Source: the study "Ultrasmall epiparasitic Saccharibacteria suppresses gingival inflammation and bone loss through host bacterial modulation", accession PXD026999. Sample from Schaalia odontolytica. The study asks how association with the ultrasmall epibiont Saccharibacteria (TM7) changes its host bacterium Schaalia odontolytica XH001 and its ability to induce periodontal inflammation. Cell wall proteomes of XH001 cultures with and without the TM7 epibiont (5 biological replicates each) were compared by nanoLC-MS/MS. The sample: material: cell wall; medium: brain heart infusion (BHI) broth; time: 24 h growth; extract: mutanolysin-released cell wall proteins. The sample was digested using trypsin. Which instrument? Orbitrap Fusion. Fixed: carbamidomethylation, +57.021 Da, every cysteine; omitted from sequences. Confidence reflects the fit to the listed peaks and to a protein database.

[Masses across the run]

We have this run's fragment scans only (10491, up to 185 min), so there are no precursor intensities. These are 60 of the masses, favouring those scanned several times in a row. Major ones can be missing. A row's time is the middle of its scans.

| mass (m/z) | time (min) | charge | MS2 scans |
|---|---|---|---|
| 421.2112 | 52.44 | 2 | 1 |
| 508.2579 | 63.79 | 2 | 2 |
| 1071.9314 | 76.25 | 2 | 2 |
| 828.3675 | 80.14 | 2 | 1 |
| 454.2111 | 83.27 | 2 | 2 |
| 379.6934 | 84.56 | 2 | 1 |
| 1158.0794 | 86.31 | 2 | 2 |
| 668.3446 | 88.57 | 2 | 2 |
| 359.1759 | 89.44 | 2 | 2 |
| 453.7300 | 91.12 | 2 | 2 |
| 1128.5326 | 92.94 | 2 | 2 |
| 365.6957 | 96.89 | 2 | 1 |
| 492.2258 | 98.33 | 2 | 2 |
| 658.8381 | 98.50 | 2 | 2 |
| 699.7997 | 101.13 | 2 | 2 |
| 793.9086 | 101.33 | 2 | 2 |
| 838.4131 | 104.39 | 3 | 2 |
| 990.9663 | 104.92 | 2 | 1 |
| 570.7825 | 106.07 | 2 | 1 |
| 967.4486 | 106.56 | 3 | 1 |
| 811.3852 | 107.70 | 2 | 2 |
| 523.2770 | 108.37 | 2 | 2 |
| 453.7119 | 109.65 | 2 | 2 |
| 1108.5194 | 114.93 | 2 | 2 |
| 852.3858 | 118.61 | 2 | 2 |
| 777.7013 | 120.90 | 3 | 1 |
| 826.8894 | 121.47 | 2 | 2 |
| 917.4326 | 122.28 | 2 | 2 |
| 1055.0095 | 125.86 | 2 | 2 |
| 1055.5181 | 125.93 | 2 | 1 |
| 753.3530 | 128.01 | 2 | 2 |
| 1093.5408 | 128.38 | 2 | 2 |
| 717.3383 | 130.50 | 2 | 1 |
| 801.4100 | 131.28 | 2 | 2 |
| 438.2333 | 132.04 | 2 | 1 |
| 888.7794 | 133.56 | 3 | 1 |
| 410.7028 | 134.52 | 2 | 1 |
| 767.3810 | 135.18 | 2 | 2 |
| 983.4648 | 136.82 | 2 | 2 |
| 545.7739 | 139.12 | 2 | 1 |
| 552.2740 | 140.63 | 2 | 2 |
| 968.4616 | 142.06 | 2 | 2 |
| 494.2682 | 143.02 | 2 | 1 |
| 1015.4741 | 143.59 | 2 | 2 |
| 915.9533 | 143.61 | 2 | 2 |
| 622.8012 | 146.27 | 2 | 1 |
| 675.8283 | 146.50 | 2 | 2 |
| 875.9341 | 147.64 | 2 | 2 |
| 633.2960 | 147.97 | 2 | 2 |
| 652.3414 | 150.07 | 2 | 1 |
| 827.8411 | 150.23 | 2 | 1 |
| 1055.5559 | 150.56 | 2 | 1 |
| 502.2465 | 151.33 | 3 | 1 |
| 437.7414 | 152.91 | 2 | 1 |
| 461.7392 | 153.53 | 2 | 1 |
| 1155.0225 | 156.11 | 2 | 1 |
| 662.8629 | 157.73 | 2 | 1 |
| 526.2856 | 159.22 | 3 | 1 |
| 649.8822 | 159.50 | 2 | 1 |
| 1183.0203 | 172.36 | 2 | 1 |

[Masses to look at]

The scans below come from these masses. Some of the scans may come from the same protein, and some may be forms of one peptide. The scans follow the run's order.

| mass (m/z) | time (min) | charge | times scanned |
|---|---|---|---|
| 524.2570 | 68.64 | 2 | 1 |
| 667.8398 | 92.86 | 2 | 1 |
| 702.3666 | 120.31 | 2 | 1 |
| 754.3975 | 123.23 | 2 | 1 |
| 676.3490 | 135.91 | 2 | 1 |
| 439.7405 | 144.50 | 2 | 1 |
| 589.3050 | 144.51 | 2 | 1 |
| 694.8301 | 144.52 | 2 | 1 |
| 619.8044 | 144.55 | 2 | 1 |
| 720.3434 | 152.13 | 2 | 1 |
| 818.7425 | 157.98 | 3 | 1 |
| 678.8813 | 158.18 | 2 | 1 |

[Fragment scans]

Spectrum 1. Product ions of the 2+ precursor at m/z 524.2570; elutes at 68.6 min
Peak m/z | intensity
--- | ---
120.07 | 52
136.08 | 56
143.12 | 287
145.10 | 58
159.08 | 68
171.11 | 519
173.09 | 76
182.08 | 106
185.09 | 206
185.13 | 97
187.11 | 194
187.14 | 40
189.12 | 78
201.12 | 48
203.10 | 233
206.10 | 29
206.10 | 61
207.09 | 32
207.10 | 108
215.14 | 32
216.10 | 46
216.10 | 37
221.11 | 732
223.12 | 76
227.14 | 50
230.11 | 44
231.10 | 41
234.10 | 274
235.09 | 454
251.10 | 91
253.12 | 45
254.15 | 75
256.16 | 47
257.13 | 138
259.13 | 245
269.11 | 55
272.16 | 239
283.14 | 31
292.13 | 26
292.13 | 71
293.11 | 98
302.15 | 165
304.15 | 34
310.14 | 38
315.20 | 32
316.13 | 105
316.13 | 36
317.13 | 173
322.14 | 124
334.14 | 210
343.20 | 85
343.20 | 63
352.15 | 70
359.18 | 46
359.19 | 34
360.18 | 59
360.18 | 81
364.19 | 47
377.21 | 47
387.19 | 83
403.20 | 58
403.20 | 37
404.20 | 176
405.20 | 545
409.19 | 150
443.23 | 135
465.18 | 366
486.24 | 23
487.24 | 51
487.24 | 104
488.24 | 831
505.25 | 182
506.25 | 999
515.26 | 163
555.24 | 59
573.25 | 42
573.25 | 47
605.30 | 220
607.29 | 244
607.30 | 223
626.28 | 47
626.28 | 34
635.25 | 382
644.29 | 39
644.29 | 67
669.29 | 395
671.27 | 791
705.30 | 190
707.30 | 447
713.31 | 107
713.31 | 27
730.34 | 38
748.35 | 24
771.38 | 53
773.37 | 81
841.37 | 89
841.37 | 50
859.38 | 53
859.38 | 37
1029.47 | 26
Possible identities:
1) TAGLDDASQVA (moderate, 70%)
2) none of these (very low, 30%)
Peak assignments:
145.10 → a2
171.11 → y2-H2O
173.09 → b2
189.12 → y2
230.11 → b3
315.20 → a4
343.20 → b4
387.19 → y4-NH3
555.24 → b6-H2O
573.25 → b6
626.28 → b7-H2O
644.29 → b7
705.30 → y7
713.31 → b8-H2O
841.37 → b9-H2O
859.38 → b9

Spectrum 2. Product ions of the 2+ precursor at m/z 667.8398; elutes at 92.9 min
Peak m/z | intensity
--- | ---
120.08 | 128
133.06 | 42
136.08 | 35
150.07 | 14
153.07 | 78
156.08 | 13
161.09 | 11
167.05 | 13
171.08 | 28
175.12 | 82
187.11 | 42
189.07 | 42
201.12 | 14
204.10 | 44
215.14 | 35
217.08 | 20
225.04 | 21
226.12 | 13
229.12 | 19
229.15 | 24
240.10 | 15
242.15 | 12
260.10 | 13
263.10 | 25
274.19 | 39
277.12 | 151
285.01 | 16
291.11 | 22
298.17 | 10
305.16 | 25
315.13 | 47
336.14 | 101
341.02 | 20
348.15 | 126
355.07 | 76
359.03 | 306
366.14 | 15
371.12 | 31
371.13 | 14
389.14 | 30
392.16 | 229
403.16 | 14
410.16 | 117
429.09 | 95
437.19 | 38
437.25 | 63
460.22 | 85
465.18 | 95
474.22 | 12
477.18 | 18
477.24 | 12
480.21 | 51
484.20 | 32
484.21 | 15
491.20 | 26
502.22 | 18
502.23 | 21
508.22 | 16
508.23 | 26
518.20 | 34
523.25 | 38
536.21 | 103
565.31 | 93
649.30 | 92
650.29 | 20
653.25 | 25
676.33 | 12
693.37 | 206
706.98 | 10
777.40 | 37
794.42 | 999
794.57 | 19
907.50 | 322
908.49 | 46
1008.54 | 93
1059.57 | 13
Possible identities:
1) [Gln->pyro-Glu]-QGASTITQQYVR (very high, 99%)
Peak assignments:
136.08 → imm. Y
175.12 → y1
215.14 → int(TI)
240.10 → b3
274.19 → y2
410.16 → b5-H2O
437.25 → y3
523.25 → b6-H2O
565.31 → y4
676.33 → y5-NH3
693.37 → y5
777.40 → y6-NH3
794.42 → y6
907.50 → y7
1008.54 → y8

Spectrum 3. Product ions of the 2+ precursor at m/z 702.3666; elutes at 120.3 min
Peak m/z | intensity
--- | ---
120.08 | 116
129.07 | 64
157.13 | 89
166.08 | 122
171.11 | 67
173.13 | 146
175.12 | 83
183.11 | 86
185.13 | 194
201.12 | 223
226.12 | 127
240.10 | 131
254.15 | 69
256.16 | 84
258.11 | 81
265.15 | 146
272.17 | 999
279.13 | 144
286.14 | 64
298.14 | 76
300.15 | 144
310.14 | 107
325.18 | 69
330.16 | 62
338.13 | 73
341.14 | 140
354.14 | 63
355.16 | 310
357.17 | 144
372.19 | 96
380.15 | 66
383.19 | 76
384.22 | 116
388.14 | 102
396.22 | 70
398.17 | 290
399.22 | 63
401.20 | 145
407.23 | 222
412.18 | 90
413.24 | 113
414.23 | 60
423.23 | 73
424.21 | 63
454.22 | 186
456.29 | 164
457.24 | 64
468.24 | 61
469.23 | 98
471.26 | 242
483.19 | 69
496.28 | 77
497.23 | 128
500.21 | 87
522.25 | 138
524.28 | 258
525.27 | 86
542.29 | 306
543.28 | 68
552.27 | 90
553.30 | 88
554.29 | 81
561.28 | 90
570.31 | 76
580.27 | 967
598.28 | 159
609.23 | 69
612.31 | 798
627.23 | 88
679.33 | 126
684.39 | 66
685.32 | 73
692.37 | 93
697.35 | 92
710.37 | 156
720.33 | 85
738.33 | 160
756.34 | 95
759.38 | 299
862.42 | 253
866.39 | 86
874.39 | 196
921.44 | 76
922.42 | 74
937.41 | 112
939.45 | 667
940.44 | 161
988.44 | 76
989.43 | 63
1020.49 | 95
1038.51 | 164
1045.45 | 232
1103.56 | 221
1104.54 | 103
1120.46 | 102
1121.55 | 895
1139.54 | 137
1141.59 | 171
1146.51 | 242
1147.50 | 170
Possible identities:
1) LAAQGTPAGGDVTVF (high, 90%)
Peak assignments:
120.08 → imm. F
157.13 → a2
166.08 → y1
185.13 → b2
226.12 → int(PAG)
256.16 → b3
265.15 → y2
384.22 → b4
398.17 → int(PAGGD)
423.23 → b5-H2O
424.21 → b5-NH3
497.23 → int(PAGGDV)
524.28 → b6-H2O
525.27 → b6-NH3
542.29 → b6
692.37 → b8-H2O
710.37 → b8
862.42 → y9
921.44 → b11-H2O
922.42 → b11-NH3
939.45 → b11
1020.49 → y11
1038.51 → b12
1121.55 → b13-H2O
1139.54 → b13

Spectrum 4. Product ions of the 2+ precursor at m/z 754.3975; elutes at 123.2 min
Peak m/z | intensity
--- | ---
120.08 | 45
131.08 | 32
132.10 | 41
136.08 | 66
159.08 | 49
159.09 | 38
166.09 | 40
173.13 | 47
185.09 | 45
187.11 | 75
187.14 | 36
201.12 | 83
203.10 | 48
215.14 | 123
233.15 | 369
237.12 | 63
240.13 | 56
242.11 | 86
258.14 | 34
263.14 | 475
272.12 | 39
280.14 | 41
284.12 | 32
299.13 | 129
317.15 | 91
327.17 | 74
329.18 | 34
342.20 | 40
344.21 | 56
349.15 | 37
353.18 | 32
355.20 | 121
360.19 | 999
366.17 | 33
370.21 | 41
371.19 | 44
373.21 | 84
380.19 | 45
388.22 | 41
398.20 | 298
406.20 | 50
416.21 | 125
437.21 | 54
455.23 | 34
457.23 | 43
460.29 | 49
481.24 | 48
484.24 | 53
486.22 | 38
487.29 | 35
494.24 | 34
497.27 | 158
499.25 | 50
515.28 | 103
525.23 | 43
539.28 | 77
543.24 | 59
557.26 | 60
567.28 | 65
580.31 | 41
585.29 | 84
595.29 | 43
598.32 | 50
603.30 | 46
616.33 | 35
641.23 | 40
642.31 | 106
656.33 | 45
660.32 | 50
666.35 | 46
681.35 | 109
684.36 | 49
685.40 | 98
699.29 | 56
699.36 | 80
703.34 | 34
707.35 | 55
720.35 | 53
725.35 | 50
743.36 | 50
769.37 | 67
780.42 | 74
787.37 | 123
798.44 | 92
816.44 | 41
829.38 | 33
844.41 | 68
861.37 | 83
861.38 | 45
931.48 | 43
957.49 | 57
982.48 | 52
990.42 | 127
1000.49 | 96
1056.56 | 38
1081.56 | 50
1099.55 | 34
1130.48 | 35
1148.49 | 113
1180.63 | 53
Possible identities:
1) ASGTVVTTVDSVGTTL (very high, 99%)
Peak assignments:
131.08 → a2
132.10 → y1
159.08 → b2
215.14 → y2-H2O
233.15 → y2
240.13 → int(GTV-H2O)
258.14 → int(GTV)
299.13 → b4-H2O
317.15 → b4
373.21 → y4-H2O
388.22 → a5
398.20 → b5-H2O
416.21 → b5
487.29 → a6
497.27 → b6-H2O
515.28 → b6
598.32 → b7-H2O
616.33 → b7
699.36 → b8-H2O
798.44 → b9-H2O
816.44 → b9
931.48 → b10
1000.49 → b11-H2O
1099.55 → b12-H2O

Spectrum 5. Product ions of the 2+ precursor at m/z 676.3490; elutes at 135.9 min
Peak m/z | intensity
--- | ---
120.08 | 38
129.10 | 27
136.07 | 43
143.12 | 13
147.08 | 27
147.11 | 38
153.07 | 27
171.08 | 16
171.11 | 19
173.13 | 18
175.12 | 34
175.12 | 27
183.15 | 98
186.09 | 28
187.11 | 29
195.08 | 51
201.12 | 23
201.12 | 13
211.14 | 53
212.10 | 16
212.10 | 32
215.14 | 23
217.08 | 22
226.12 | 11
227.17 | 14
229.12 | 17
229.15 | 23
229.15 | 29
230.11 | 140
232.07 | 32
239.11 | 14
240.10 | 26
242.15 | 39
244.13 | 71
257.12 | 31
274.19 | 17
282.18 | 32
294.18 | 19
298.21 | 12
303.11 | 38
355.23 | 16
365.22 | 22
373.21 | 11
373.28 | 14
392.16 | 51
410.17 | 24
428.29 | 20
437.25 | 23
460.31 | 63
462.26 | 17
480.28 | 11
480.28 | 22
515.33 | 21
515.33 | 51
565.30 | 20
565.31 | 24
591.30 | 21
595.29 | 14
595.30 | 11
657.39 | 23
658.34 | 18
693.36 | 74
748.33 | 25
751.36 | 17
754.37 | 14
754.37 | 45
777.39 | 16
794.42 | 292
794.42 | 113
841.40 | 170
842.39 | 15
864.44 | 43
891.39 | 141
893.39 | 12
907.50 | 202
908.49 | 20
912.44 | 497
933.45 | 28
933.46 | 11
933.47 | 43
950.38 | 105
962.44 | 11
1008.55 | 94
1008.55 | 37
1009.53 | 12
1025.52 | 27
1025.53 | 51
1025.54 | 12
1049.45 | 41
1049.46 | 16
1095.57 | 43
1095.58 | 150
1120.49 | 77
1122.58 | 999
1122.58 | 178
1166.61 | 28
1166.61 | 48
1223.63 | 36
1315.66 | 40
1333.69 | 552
Compared with scan 2, this peptide measures about 17.02 Da heavier. Shared peaks include scan 2's y1, y2, y3, y4, y5, y6, y7 and y8.
Possible identities:
1) QGASTITQQYVR (very high, 99%)
Peak assignments:
136.07 → imm. Y
175.12 → y1
186.09 → b2
239.11 → b3-H2O
240.10 → b3-NH3
257.12 → b3
274.19 → y2
437.25 → y3
565.31 → y4
693.36 → y5
777.39 → y6-NH3
794.42 → y6
907.50 → y7
1008.55 → y8
1095.58 → y9
1166.61 → y10
1223.63 → y11

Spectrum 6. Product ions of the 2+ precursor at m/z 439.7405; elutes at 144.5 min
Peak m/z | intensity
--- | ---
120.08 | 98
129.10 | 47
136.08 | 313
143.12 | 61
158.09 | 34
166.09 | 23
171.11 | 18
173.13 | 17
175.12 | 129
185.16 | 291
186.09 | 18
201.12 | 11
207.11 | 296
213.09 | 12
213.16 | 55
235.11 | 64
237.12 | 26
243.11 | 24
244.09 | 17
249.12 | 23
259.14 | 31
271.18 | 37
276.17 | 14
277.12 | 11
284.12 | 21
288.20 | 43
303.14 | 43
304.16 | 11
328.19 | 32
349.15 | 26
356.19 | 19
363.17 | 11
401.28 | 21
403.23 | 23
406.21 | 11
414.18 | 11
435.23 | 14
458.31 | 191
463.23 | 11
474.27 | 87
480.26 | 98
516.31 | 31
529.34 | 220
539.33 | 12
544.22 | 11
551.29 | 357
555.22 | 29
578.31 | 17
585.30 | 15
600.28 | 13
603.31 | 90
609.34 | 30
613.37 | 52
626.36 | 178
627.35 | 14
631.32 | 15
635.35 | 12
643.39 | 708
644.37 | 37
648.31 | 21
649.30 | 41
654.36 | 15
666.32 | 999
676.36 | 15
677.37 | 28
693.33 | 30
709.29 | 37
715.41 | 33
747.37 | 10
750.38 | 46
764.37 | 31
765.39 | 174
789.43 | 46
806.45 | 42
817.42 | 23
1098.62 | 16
Possible identities:
1) LVDAGFTR (very high, 99%)
Peak assignments:
120.08 → imm. F
158.09 → y1-NH3
175.12 → y1
185.16 → a2
213.16 → b2
244.09 → int(DAG)
249.12 → int(FT)
259.14 → y2-NH3
276.17 → y2
328.19 → b3
406.21 → y3-NH3
463.23 → y4-NH3
480.26 → y4
551.29 → y5
603.31 → b6
648.31 → y6-H2O
649.30 → y6-NH3
666.32 → y6
747.37 → y7-H2O
765.39 → y7

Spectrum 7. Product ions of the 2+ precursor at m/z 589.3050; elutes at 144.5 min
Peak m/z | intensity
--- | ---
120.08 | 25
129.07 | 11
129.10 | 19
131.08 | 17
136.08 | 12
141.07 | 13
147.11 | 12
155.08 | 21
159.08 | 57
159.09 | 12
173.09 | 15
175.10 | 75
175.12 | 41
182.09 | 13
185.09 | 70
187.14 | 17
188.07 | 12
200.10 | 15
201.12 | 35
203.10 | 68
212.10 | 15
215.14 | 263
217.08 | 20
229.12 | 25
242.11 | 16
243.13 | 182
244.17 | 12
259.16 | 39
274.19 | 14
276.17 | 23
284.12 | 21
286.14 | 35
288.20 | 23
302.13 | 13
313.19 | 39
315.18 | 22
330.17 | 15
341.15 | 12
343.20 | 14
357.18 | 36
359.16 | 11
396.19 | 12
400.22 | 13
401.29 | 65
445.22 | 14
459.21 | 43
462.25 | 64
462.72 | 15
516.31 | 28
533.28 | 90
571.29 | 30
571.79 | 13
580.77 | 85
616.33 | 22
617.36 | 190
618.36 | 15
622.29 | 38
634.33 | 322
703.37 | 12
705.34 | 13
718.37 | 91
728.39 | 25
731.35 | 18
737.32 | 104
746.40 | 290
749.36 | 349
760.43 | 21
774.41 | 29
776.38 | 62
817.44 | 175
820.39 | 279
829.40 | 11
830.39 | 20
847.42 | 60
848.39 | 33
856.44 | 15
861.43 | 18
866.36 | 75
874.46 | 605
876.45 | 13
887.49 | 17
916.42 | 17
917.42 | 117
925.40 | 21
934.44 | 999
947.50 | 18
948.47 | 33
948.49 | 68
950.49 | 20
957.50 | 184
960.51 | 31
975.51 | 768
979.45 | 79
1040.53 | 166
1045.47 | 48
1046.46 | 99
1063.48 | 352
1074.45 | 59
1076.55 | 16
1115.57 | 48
Possible identities:
1) TTTGAETDLLR (very high, 99%)
Peak assignments:
175.12 → y1
185.09 → b2-H2O
203.10 → b2
284.12 → int(AET-H2O)
286.14 → b3-H2O
288.20 → y2
302.13 → int(AET)
330.17 → int(TDL)
400.22 → y7-H2O++
401.29 → y3
516.31 → y4
617.36 → y5
728.39 → y6-H2O
746.40 → y6
817.44 → y7
856.44 → y8-H2O
874.46 → y8
957.50 → y9-H2O
975.51 → y9

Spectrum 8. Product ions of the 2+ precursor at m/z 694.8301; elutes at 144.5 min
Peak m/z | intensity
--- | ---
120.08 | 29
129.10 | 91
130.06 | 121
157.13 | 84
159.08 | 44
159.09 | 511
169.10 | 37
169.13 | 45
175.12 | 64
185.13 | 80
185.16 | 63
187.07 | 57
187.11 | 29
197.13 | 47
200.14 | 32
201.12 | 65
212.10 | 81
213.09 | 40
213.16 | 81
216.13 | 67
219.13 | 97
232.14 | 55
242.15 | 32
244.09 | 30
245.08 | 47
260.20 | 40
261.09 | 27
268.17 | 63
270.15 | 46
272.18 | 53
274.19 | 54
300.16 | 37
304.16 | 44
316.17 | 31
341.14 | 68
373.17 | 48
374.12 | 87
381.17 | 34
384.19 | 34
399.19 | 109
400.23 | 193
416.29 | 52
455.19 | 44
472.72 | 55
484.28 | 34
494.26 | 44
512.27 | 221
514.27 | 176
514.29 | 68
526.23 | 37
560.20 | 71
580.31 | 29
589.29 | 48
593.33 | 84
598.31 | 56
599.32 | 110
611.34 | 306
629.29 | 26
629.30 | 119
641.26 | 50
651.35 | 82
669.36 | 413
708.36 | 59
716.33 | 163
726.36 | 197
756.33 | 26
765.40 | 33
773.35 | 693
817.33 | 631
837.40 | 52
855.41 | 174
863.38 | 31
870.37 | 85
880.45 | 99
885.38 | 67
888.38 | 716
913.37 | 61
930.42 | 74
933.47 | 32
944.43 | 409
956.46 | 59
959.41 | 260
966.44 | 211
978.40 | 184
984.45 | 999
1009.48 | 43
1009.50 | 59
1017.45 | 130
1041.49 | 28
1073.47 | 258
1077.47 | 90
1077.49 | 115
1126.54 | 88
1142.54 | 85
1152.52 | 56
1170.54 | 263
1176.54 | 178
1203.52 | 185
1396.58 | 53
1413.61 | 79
Possible identities:
1) ALMEPEEAEDVR (very low, 35%)
2) none of these (moderate, 65%)
Peak assignments:
157.13 → a2
175.12 → y1
185.13 → b2
274.19 → y2
316.17 → b3
472.72 → y8++
589.29 → y5
944.43 → y8
1073.47 → y9

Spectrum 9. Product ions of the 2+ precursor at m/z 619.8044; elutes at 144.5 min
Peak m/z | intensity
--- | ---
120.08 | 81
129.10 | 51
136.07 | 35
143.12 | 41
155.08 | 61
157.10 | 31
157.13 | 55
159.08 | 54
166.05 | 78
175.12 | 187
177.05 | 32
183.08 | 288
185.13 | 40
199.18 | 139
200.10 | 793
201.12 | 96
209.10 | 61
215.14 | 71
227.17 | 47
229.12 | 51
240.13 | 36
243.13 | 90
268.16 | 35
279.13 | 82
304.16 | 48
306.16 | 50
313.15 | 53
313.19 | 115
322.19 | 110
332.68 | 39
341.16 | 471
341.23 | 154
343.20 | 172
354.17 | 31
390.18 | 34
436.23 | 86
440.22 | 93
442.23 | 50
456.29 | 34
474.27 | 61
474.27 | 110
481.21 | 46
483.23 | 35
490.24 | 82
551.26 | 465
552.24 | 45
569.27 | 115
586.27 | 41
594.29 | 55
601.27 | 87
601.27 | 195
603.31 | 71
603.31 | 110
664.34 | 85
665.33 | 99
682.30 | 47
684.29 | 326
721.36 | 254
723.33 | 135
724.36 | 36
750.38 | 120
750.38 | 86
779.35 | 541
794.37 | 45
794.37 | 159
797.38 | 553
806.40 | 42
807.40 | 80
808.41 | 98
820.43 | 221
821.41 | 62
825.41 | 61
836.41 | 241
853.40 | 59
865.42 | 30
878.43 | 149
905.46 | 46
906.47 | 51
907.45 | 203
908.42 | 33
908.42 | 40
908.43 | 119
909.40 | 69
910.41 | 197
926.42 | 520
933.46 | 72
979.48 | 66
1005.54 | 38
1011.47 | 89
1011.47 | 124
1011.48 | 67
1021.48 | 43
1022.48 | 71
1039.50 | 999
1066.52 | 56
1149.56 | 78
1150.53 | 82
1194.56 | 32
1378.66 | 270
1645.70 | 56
Possible identities:
1) AQLELDEVHAN (very high, 99%)
Peak assignments:
183.08 → b2-NH3
200.10 → b2
201.12 → int(LD-CO)
209.10 → int(HA)
215.14 → int(LE-CO)
229.12 → int(LD)
243.13 → int(LE)
313.19 → b3
341.16 → y3
440.22 → y4
442.23 → b4
481.21 → int(DEVH)
551.26 → y5-H2O
552.24 → y5-NH3
569.27 → y5
684.29 → y6
797.38 → y7
908.42 → y8-H2O
909.40 → y8-NH3
926.42 → y8
1022.48 → y9-NH3
1039.50 → y9
1149.56 → y10-H2O
1150.53 → y10-NH3

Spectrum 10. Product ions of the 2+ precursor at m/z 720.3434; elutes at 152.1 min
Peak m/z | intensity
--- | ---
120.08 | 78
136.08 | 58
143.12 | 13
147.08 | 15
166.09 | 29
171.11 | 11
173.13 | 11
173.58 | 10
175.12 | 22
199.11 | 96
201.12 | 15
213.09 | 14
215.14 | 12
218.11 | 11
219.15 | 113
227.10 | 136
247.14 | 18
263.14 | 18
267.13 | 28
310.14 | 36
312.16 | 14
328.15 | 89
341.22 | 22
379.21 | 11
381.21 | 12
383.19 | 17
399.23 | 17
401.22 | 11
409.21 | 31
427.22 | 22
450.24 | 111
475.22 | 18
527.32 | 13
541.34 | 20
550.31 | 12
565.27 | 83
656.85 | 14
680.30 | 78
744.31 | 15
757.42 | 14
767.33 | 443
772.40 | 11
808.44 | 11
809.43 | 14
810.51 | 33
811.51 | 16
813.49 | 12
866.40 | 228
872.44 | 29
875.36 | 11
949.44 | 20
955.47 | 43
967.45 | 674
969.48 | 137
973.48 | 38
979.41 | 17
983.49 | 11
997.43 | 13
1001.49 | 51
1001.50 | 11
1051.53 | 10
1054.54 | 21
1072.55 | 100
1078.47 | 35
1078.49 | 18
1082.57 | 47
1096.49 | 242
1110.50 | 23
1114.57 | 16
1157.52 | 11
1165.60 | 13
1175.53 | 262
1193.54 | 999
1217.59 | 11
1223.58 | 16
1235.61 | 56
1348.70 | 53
Possible identities:
1) FVPETVSDDAGFR (very high, 99%)
Peak assignments:
120.08 → imm. F
173.13 → int(TV-CO)
175.12 → y1
199.11 → int(PE-CO)
201.12 → int(TV)
219.15 → a2
227.10 → int(PE)
247.14 → b2
310.14 → int(PET-H2O)
328.15 → int(PET)
379.21 → y3
427.22 → int(VPET)
450.24 → y4
475.22 → y9-H2O++
565.27 → y5
680.30 → y6
767.33 → y7
866.40 → y8
949.44 → y9-H2O
967.45 → y9
1078.47 → y10-H2O
1096.49 → y10
1175.53 → y11-H2O
1193.54 → y11

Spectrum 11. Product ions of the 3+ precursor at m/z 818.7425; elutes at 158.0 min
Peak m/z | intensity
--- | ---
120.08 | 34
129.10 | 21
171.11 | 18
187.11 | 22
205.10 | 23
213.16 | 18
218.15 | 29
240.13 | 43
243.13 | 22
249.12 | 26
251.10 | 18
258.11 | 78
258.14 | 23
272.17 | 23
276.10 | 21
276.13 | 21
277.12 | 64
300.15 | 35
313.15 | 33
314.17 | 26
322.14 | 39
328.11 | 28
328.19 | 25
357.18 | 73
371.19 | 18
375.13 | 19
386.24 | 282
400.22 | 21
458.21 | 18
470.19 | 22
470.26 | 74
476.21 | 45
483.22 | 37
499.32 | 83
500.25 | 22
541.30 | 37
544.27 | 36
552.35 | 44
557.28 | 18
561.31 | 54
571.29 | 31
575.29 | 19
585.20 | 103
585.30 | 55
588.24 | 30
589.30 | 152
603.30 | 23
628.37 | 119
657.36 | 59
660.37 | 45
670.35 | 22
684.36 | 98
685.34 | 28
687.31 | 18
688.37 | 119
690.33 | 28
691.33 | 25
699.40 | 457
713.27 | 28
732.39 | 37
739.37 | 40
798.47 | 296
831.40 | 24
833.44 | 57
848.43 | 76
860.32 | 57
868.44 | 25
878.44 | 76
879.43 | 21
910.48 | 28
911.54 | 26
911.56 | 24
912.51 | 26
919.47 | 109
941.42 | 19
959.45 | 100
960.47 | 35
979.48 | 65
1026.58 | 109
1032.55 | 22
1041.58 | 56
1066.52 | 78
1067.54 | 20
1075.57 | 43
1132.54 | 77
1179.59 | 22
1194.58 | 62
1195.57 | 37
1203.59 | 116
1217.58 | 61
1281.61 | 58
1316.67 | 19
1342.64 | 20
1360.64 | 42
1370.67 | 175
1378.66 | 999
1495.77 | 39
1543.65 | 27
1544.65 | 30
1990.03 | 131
Possible identities:
1) AADVLDVM[Oxidation]QPDDAADLVAELPAAK (very high, 99%)
Peak assignments:
129.10 → y1-H2O
218.15 → y2
240.13 → int(PAA)
258.11 → b3
300.15 → int(ADL)
314.17 → int(AEL)
328.11 → int(PDD)
328.19 → int(DVL)
357.18 → b4
371.19 → int(AADL)
386.24 → y4
470.19 → int(PDDAA)
470.26 → b5
499.32 → y5
585.30 → b6
628.37 → y6
684.36 → b7
699.40 → y7
739.37 → y15-H2O++
798.47 → y8
831.40 → b8
911.56 → y9
959.45 → b9
1026.58 → y10
1495.77 → y15
1543.65 → b15
1544.65 → b15 isotope

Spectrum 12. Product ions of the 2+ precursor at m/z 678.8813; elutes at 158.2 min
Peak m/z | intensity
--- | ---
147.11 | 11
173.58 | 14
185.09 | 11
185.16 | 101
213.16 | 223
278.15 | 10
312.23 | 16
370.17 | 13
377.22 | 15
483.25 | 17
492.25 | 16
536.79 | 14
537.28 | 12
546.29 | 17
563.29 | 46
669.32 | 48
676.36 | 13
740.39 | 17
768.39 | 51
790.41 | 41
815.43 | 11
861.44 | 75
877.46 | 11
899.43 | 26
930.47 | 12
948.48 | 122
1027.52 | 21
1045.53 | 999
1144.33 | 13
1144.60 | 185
Possible identities:
1) IVVPSANIADVMK (very high, 99%)
Peak assignments:
147.11 → y1
185.09 → int(PS)
185.16 → a2
213.16 → b2
278.15 → y2
312.23 → b3
370.17 → int(PSAN)
377.22 → y3
483.25 → int(PSANI)
492.25 → y4
563.29 → y5
676.36 → y6
790.41 → y7
861.44 → y8
930.47 → y9-H2O
948.48 → y9
1027.52 → y10-H2O
1045.53 → y10
1144.60 → y11

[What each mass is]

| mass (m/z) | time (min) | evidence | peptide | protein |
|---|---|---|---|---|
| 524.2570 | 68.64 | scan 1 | TAGLDDASQVA (uncertain) | M18 family aminopeptidase (A0A0V8RYF4), if the peptide is right |
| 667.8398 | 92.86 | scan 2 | [Gln->pyro-Glu]-QGASTITQQYVR | Penicillin-binding protein (A0A2I1HZT7) |
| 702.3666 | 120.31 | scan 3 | LAAQGTPAGGDVTVF | M18 family aminopeptidase (A0A0V8RYF4) |
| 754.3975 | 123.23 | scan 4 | ASGTVVTTVDSVGTTL | Copper transporter (A0A857AAN6) |
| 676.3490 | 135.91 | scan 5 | QGASTITQQYVR | Penicillin-binding protein (A0A2I1HZT7) |
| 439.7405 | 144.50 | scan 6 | LVDAGFTR | M18 family aminopeptidase (A0A0V8RYF4) |
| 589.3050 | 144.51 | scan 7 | TTTGAETDLLR | Copper transporter (A0A857AAN6) |
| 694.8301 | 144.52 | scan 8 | ALMEPEEAEDVR (only a guess) | Magnesium transporter (A0A2I1I140), if the peptide is right |
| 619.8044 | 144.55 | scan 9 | AQLELDEVHAN | M18 family aminopeptidase (A0A0V8RYF4) |
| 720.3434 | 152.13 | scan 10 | FVPETVSDDAGFR | M18 family aminopeptidase (A0A0V8RYF4) |
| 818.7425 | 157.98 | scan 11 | AADVLDVM[Oxidation]QPDDAADLVAELPAAK | Magnesium transporter (A0A2I1I140) |
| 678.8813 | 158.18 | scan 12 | IVVPSANIADVMK | Penicillin-binding protein (A0A2I1HZT7) |

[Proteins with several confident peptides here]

- Scans 2, 5 and 12: 2 peptides of Penicillin-binding protein (CYJ22_06135, A0A2I1HZT7). These scans cover residues 89-101 and 137-148 of its 707 residues.
- Scans 3, 6, 9 and 10: 4 peptides of M18 family aminopeptidase (APY09_01540, A0A0V8RYF4). These scans cover residues 2-12, 37-44, 70-82 and 249-263 of its 434 residues. Scan 1 may belong here too.
- Scans 4 and 7: 2 peptides of Copper transporter (FOC40_06520, A0A857AAN6). These scans cover residues 158-168 and 249-264 of its 297 residues.